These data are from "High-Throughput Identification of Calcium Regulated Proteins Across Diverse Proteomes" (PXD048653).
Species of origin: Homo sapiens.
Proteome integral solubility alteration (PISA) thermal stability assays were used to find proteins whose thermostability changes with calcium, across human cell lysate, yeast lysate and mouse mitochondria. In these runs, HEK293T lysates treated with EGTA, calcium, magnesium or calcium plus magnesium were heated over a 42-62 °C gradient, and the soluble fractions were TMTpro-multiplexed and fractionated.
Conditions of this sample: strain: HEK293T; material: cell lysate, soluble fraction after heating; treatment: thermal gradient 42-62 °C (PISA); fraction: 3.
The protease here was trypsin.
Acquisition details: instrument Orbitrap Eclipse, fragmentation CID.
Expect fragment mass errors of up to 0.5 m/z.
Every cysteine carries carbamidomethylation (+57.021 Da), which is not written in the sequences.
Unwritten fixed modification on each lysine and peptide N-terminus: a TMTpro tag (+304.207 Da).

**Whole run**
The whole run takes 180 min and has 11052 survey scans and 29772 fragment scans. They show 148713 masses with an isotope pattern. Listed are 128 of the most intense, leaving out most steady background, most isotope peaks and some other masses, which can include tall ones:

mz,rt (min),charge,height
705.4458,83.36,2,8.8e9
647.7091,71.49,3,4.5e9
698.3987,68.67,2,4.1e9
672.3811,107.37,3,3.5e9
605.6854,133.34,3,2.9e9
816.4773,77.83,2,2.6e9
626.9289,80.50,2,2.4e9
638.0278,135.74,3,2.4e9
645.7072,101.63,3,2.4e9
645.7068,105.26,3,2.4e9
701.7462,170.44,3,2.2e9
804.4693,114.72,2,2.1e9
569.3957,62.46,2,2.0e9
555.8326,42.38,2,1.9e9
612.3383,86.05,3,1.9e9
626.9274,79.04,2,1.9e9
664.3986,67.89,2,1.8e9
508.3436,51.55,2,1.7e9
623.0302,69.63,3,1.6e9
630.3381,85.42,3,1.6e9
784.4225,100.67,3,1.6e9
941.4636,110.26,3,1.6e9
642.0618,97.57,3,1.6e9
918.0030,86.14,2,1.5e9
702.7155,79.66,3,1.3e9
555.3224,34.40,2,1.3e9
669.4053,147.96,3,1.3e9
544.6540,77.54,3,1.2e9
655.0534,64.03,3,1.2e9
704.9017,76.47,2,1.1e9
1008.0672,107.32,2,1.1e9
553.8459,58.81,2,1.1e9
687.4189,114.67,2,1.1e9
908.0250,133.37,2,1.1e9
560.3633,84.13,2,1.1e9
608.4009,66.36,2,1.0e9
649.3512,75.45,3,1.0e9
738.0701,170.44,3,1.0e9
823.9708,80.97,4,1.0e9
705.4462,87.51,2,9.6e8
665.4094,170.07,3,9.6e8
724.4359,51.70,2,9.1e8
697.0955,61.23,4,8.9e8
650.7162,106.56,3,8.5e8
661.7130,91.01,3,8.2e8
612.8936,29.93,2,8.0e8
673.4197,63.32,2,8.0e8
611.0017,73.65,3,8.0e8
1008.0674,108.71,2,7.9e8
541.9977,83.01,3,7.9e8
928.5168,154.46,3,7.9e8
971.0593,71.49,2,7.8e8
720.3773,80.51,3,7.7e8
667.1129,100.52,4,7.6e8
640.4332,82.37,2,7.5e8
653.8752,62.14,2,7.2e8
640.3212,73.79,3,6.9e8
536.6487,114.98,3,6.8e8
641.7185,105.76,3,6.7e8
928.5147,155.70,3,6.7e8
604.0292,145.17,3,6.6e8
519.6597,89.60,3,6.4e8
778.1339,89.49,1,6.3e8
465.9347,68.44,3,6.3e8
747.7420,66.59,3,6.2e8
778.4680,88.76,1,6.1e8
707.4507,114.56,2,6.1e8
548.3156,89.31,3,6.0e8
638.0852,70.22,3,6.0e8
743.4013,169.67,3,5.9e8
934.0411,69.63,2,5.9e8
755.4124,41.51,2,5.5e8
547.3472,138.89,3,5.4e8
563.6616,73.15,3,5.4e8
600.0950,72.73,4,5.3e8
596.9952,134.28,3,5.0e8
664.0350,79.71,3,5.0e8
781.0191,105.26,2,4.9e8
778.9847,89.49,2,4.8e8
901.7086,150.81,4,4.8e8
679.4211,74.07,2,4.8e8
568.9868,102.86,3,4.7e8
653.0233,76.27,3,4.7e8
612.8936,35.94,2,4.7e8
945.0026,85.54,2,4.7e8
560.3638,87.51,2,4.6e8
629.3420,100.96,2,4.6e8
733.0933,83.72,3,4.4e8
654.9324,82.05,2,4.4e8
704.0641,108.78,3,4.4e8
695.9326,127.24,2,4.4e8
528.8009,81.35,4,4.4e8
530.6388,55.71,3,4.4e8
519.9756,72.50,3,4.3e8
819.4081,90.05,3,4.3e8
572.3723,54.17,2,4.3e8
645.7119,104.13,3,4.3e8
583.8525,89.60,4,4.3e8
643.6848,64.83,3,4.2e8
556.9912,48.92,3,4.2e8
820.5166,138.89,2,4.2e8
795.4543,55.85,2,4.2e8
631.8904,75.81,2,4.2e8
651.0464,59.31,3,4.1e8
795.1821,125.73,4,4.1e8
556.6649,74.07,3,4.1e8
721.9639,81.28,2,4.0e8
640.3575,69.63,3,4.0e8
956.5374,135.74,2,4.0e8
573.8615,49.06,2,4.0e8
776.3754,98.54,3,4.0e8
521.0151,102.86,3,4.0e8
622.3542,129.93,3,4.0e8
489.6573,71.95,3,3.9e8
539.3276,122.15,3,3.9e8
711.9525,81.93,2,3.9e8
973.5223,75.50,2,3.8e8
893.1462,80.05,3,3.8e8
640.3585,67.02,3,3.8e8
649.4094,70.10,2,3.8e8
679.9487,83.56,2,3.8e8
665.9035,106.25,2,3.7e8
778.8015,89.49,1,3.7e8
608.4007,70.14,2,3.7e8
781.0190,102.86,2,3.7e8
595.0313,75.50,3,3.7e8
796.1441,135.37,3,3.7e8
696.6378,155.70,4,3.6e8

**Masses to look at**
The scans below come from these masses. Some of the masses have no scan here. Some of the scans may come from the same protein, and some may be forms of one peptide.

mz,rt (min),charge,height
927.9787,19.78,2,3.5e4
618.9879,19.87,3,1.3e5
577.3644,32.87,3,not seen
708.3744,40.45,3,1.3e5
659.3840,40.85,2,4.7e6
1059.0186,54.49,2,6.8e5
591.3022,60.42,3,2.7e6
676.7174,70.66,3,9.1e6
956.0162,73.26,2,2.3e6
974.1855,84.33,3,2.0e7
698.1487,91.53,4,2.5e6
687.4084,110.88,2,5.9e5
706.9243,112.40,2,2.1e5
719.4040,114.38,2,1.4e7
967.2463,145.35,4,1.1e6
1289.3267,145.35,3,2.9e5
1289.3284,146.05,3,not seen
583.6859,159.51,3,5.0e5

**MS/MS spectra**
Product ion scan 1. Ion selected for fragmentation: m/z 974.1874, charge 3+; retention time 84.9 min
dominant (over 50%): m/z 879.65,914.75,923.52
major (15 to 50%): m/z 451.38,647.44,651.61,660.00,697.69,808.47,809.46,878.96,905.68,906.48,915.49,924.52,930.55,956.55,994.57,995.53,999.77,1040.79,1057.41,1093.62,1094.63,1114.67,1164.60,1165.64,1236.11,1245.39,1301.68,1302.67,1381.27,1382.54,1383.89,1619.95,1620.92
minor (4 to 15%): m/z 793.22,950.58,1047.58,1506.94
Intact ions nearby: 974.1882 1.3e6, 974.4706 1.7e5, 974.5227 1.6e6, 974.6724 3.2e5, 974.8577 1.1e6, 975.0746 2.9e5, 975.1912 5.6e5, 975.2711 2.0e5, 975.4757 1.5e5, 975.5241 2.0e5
Marked peaks:
451.38  y1 +K
808.47  y4 +NQD
923.52  y5 +N[Deamidated]
994.57  y6 +A
1093.62  y7 +V
1164.60  y8 +A
1301.68  y9 +H
651.61  y9++
793.22  y12++ +GLI
647.44  b3 +QTI
697.69  b11++
1506.94  b12 +L
1619.95  b13 +I
878.96  b14++ +H
914.75  b15++ +A
999.77  b17++ +VA
1057.41  b18++ +N[Deamidated]
1236.11  b21++ +NQD
1047.58  b7-H2O
905.68  b15-H2O++ or b6
809.46  y4 M+1
924.52  y5 M+1
995.53  y6 M+1
1165.64  y8 M+1
Suggested sequence: QTIGNSCGTIGLIHAVAN[Deamidated]NQDK - 0.80; alternatively QTIGNSCGTIGLIHAVANN[Deamidated]QDK - 0.10; alternatively QTIGNSCGTIGLIHAVANNQ[Deamidated]DK - 0.05
Localization is not certain.
From: Ubiquitin carboxyl-terminal hydrolase isozyme L1 (UCHL1, P09936)

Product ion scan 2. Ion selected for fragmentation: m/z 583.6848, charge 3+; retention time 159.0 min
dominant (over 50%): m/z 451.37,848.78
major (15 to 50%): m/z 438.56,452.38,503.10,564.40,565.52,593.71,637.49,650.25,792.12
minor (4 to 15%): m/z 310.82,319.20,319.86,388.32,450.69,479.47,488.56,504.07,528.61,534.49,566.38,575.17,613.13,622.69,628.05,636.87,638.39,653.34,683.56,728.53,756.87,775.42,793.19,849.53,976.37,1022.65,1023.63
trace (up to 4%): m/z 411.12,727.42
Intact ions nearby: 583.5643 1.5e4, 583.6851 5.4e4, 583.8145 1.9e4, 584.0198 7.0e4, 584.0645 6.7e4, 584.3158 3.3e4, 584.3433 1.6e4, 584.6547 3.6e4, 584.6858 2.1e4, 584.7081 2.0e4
Marked peaks:
451.37  y1 +K
564.40  y2 +I
727.42  y3 +Y
479.47  y5++ +TE
1022.65  b6
593.71  b7++ +Y
650.25  b8++ +I
775.42  b4-NH3
438.56  b5-H2O++
503.10  b6-H2O++
452.38  y1 M+1
Suggested sequence: LNFITEYIK - 0.95
From: LIM domain kinase 1 (LIMK1, P53667)

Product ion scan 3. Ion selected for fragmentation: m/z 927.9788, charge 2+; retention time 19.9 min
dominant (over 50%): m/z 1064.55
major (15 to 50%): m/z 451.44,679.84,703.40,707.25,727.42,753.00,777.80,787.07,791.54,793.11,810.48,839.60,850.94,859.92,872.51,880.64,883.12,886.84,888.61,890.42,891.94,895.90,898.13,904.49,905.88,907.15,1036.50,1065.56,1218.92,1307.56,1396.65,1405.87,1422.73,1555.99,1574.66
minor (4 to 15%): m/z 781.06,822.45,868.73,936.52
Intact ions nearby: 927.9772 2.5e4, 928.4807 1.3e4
Marked peaks:
451.44  y1 +K
791.54  y4 +PQD
890.42  y5 +V
1307.56  y8 +CQE
1422.73  y9 +D
1064.55  b7
872.51  y5-H2O
1036.50  a7
1065.56  b7 M+1
Suggested sequence: GADCQEVPQDK - 0.98
From: Transcriptional regulator ATRX (ATRX, P46100)

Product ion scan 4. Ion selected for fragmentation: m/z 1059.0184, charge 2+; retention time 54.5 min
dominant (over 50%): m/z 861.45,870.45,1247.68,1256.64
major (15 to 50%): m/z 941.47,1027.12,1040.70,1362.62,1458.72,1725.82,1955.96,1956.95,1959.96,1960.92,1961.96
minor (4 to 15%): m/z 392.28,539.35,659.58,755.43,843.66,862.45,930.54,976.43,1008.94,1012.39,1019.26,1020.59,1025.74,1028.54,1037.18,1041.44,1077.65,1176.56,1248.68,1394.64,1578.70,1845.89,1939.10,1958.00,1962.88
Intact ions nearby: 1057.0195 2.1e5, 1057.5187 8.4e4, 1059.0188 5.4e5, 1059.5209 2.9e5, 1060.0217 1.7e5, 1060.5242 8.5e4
Marked peaks:
861.45  y9
976.43  y10 +D
1077.65  y11 +T
1176.56  y12 +V
1247.68  y13 +A
1362.62  y14 +D
1578.70  y16 +SE
1725.82  y17 +F
392.28  b1 +S
539.35  b2 +F
755.43  b4 +SE
870.45  b5 +D
941.47  b6 +A
1040.70  b7 +V
1256.64  b9 +TD
1845.89  b16
862.45  y9 M+1
1248.68  y13 M+1
Suggested sequence: SFSEDAVTDSSGSGTLPR - 0.99
From: Inverted formin-2 (INF2, Q27J81)

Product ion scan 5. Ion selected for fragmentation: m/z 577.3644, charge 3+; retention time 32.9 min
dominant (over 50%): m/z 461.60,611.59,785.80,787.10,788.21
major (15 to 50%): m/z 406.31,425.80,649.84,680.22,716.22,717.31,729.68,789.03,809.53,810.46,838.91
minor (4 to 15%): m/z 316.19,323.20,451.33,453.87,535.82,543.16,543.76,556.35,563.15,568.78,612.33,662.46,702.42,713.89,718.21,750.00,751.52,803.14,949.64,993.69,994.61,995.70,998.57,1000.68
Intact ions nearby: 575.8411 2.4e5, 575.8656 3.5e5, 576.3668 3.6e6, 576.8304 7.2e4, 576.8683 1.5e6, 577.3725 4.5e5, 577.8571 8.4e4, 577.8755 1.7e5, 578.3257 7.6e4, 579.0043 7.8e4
Marked peaks:
451.33  y1 +K
611.59  y2 +C
809.53  y4 +PT
993.69  y6 +LA
425.80  b2++ +KL
461.60  b3++ +A
1000.68  b4-H2O
Suggested sequence: KLAPTCK - 0.98
From: Protein Niban 2 (NIBAN2, Q96TA1)

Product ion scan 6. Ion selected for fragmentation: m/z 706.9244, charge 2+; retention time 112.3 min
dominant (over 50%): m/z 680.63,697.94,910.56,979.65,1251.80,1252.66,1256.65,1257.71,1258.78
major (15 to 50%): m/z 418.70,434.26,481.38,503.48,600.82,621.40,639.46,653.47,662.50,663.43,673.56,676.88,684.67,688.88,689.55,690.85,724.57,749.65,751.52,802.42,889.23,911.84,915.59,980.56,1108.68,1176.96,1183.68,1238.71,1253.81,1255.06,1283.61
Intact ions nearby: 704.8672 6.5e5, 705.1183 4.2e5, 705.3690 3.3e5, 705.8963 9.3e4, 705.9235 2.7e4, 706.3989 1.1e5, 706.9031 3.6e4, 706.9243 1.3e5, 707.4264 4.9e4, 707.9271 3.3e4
Marked peaks: none
Suggested sequence: unassigned

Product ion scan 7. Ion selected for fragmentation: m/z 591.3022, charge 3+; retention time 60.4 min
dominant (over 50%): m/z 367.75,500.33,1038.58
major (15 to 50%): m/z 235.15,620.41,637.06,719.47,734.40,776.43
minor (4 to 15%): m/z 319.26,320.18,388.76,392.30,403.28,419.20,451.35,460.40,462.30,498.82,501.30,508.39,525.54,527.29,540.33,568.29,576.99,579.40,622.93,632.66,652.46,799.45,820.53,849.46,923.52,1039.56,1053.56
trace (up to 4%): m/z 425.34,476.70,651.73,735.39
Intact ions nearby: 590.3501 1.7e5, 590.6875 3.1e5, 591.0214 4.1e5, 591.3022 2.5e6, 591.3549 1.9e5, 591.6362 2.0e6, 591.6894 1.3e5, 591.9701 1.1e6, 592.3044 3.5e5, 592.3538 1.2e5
Marked peaks:
403.28  y3 +PMR
500.33  y4 +P
319.26  y5++ +H
734.40  y6 +P
367.75  y6++
849.46  y7 +D
425.34  y7++
498.82  y8++ +F
1053.56  y9 +G
527.29  y9++
576.99  y10++ +V
392.30  b1 +S
620.41  b3 +PM
719.47  b4 +V
776.43  b5 +G
923.52  b6 +F
462.30  b6++
1038.58  b7 +D
637.06  b9++ +PH
799.45  b12++ +PPM
501.30  y4 M+1
735.39  y6 M+1
1039.56  b7 M+1
Suggested sequence: SPMVGFDPHPPMR - 0.90; alternatively SPMVGFDPPPHMR - 0.10
Different peptides fit this precursor.
From: Isoform 3 of Transducin-like enhancer protein 3 (TLE3, Q04726-3) (or a close relative)

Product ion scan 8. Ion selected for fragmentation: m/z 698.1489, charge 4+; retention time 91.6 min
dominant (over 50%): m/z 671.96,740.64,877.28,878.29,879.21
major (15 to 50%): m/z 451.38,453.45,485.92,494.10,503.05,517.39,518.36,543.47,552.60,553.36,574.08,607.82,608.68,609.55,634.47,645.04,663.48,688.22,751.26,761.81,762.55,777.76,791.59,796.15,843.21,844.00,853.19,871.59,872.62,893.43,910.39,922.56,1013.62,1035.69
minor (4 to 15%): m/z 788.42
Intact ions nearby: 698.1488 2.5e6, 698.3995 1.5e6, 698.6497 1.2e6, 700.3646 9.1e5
Marked peaks:
451.38  y1 +K
485.92  y3++ +SK
543.47  y4++ +D
607.82  y5++ +E
671.96  y6++ +Q
740.64  y7++ +H
878.29  y9++ +FQ
517.39  b2 +IV
922.56  b6
1035.69  b7 +L
788.42  b11++
853.19  b12++ +E
910.39  b13++ +D
844.00  b12-H2O++
Suggested sequence: IVFSGNLFQHQEDSKK - 0.99
From: Protein Niban 2 (NIBAN2, Q96TA1)

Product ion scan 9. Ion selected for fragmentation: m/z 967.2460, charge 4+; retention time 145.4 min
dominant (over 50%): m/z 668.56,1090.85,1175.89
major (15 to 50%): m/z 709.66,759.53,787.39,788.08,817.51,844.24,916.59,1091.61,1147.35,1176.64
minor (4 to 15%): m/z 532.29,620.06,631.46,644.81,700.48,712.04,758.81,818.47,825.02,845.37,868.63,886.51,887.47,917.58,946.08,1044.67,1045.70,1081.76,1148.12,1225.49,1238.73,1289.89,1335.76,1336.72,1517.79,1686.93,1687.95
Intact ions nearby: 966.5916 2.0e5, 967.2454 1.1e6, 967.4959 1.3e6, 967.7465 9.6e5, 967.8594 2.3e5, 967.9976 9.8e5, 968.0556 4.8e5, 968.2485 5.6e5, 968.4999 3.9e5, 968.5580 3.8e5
Marked peaks:
886.51  y8
1238.73  y12
620.06  y12++
1335.76  y13 +P
668.56  y13++
712.04  y14++ +S
825.02  y16++ +PE
1090.85  y21++
1147.35  y22++ +L
1175.89  y23++ +G
1225.49  y24++ +V
1289.89  y25++ +E
532.29  b2 +QV
631.46  b3 +V
817.51  b5 +SV
916.59  b6 +V
1044.67  b7 +Q
644.81  b9++ +DE
709.66  b10++ +E
787.39  b12++ +VG
1686.93  b13 +L
844.24  b13++
1081.76  y21-H2O++
700.48  b4-H2O
818.47  b5 M+1
887.47  y8 M+1
917.58  b6 M+1
1045.70  b7 M+1
1336.72  y13 M+1
1687.95  b13 M+1
Suggested sequence: QVVSVVQDEEVGLPFEASPESPPPASPDGVTEIR - 0.90
From: Protein Niban 2 (NIBAN2, Q96TA1)

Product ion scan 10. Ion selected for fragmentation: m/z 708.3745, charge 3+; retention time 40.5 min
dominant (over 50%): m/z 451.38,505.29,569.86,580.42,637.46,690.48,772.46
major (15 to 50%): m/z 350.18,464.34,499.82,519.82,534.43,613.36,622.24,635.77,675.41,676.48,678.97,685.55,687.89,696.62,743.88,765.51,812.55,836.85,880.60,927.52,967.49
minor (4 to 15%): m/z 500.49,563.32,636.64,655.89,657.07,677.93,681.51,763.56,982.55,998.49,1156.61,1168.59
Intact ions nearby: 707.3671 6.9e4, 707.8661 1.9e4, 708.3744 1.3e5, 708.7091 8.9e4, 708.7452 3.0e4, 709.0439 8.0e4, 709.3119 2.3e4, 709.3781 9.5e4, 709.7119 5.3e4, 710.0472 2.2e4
Marked peaks:
451.38  y1 +K
580.42  y2 +E
637.46  y3 +G
765.51  y4 +Q
880.60  y5 +D
967.49  y6 +S
519.82  y7++ +A
563.32  y8++ +S
505.29  b2 +AE
812.55  b5 +PPL
927.52  b6 +N[Deamidated]
464.34  b6++
998.49  b7 +A
499.82  b7++
1156.61  b9 +SA
622.24  b10++ +S
743.88  b12++ +DQ
772.46  b13++ +G
836.85  b14++ +E
681.51  b4-H2O
534.43  b8-H2O++
569.86  b9-H2O++
613.36  b10-H2O++
763.56  b13-H2O++
Suggested sequence: AEPPLN[Deamidated]ASASDQGEK - 0.95
From: Hypoxia up-regulated protein 1 (HYOU1, Q9Y4L1)

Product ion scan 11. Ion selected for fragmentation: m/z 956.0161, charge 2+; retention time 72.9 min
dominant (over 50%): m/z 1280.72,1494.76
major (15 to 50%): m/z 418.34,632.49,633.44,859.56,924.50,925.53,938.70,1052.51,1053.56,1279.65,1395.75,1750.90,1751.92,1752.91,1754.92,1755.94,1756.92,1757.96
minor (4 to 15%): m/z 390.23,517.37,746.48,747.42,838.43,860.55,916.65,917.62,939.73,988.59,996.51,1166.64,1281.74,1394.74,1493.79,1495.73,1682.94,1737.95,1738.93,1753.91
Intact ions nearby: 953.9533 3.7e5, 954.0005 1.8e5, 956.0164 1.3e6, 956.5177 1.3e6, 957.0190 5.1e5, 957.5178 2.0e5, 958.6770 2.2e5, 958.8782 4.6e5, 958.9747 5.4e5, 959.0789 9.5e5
Marked peaks:
924.50  y8
1052.51  y10 +GA
1279.65  y12 +NL
1394.74  y13 +D
1493.79  y14 +V
418.34  b1 +I
517.37  b2 +V
632.49  b3 +D
746.48  b4 +N
859.56  b5 +L
916.65  b6 +G
390.23  a1
860.55  b5 M+1
917.62  b6 M+1
Suggested sequence: IVDNLGASGNSLYQR - 0.99
From: Superkiller complex protein 3 (SKIC3, Q6PGP7)

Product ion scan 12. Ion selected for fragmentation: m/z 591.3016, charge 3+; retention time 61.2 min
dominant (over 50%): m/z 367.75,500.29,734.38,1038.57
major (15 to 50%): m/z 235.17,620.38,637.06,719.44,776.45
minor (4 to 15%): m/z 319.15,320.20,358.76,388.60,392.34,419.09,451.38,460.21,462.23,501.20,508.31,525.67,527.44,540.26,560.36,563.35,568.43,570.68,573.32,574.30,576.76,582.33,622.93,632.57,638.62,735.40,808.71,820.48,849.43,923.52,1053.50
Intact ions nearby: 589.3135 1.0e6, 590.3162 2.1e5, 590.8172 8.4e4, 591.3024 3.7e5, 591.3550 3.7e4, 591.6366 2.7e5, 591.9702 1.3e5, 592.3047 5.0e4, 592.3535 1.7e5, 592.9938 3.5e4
The same precursor as scan 7. Recurring here: that scan's y4, y5++, y6, y6++, y7, y9, y9++ and y10++.
Marked peaks:
500.29  y4
319.15  y5++ +H
734.38  y6 +P
367.75  y6++
849.43  y7 +D
1053.50  y9 +GF
527.44  y9++
576.76  y10++ +V
392.34  b1 +S
620.38  b3 +PM
719.44  b4 +V
776.45  b5 +G
923.52  b6 +F
462.23  b6++
1038.57  b7 +D
637.06  b9++ +PH
501.20  y4 M+1
735.40  y6 M+1
Suggested sequence: SPMVGFDPHPPMR - 0.60; alternatively SPMVGFDPPPHMR - 0.35
Different peptides fit this precursor.
From: Isoform 3 of Transducin-like enhancer protein 3 (TLE3, Q04726-3) (or a close relative), if the peptide is right

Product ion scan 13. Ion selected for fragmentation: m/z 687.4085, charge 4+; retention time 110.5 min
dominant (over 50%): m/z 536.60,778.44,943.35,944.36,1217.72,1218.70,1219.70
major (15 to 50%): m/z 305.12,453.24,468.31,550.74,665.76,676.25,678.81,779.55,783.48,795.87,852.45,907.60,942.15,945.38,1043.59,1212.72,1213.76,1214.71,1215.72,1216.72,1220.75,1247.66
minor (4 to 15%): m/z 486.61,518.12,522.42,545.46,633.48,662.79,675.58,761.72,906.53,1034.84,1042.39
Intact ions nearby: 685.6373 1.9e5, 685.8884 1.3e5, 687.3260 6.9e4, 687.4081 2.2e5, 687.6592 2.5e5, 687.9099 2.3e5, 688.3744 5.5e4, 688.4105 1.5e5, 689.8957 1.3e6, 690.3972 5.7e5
Marked peaks: none
Suggested sequence: none found

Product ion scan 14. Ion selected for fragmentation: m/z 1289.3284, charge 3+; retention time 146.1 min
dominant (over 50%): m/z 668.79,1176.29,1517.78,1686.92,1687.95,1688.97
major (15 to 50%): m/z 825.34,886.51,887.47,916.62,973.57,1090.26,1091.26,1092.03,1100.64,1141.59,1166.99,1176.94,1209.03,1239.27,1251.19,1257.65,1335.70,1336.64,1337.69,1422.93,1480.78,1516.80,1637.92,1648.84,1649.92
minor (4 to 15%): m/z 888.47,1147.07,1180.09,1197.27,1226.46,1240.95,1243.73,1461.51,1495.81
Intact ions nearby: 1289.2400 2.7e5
The same neutral mass as scan 9, in a different charge state. Recurring here: that scan's b6, b13, y8, y13 and y22++.
Marked peaks:
886.51  y8
973.57  y9 +S
1141.59  y11 +PA
1335.70  y13 +PP
1422.93  y14 +S
1648.84  y16 +PE
1147.07  y22++
916.62  b6
1516.80  b11
1686.92  b13 +GL
1100.64  b18-H2O++
887.47  y8 M+1
1336.64  y13 M+1
Suggested sequence: QVVSVVQDEEVGLPFEASPESPPPASPDGVTEIR - 0.90
From: Protein Niban 2 (NIBAN2, Q96TA1)

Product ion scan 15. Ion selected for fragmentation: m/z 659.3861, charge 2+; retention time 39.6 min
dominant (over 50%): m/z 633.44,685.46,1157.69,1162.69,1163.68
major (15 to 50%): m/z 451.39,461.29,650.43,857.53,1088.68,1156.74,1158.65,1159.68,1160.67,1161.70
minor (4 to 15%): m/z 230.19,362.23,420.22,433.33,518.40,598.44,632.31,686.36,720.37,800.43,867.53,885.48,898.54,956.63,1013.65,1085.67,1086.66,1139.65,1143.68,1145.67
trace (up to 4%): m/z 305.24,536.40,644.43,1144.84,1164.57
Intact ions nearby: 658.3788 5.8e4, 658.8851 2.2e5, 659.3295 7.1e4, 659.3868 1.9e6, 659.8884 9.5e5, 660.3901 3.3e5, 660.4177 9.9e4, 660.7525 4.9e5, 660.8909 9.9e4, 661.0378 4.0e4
Marked peaks:
451.39  y1 +K
598.44  y2 +F
685.46  y3 +S
800.43  y4 +D
857.53  y5 +G
956.63  y6 +V
362.23  b1 +G
461.29  b2 +V
518.40  b3 +G
633.44  b4 +D
720.37  b5 +S
867.53  b6 +F
650.43  parent-H2O++
686.36  y3 M+1
Suggested sequence: GVGDSFK - 0.99
From: Hypoxia up-regulated protein 1 (HYOU1, Q9Y4L1)

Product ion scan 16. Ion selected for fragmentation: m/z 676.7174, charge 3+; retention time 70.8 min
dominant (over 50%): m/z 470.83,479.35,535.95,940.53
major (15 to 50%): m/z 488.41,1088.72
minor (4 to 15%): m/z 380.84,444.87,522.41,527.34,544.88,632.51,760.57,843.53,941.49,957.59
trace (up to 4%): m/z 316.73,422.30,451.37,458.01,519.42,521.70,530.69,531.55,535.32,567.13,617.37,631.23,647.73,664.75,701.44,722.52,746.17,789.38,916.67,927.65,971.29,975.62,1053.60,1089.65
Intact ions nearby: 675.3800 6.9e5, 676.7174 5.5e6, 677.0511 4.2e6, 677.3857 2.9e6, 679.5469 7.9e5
Marked peaks:
617.37  y5
843.53  y7 +PE
422.30  y7++
940.53  y8 +P
470.83  y8++
1053.60  y9 +L
527.34  y9++
519.42  b2 +TL
632.51  b3 +L
760.57  b4 +Q
380.84  b4++
444.87  b5++ +Q
975.62  b6 +S
488.41  b6++
1088.72  b7 +L
544.88  b7++
927.65  b14++
957.59  b6-H2O
535.95  b7-H2O++
941.49  y8 M+1
1089.65  b7 M+1
Suggested sequence: TLLQQSLPPESQQVR - 0.99
From: ADP-ribosylation factor-binding protein GGA1 (GGA1, Q9UJY5)

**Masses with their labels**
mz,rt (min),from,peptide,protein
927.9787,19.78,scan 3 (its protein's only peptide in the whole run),GADCQEVPQDK,ATRX (rests on one peptide)
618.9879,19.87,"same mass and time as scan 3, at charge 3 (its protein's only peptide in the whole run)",GADCQEVPQDK,ATRX (rests on one peptide)
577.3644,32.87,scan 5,KLAPTCK,NIBAN2
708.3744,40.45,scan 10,AEPPLN[Deamidated]ASASDQGEK,HYOU1
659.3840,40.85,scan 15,GVGDSFK,HYOU1
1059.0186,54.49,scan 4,SFSEDAVTDSSGSGTLPR,INF2
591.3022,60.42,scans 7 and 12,SPMVGFDPHPPMR,TLE3 (or a close relative)
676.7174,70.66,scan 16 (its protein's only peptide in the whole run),TLLQQSLPPESQQVR,GGA1 (rests on one peptide)
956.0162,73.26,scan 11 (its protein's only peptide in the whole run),IVDNLGASGNSLYQR,SKIC3 (rests on one peptide)
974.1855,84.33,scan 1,QTIGNSCGTIGLIHAVAN[Deamidated]NQDK (site uncertain),UCHL1
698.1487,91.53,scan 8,IVFSGNLFQHQEDSKK,NIBAN2
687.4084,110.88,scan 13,unknown,-
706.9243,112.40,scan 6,unknown,-
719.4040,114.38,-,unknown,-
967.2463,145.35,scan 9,QVVSVVQDEEVGLPFEASPESPPPASPDGVTEIR,NIBAN2
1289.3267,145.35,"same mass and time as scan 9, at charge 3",QVVSVVQDEEVGLPFEASPESPPPASPDGVTEIR,NIBAN2
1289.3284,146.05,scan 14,QVVSVVQDEEVGLPFEASPESPPPASPDGVTEIR,NIBAN2
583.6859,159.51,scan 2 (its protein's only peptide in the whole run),LNFITEYIK,LIMK1 (rests on one peptide)

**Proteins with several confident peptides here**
- Scans 5, 8, 9 and 14: 3 peptides of Protein Niban 2 (NIBAN2, Q96TA1). These scans cover residues 69-84, 507-513 and 621-654 of its 746 residues.
- Scans 10 and 15: 2 peptides of Hypoxia up-regulated protein 1 (HYOU1, Q9Y4L1). These scans cover residues 523-529 and 926-940 of its 999 residues.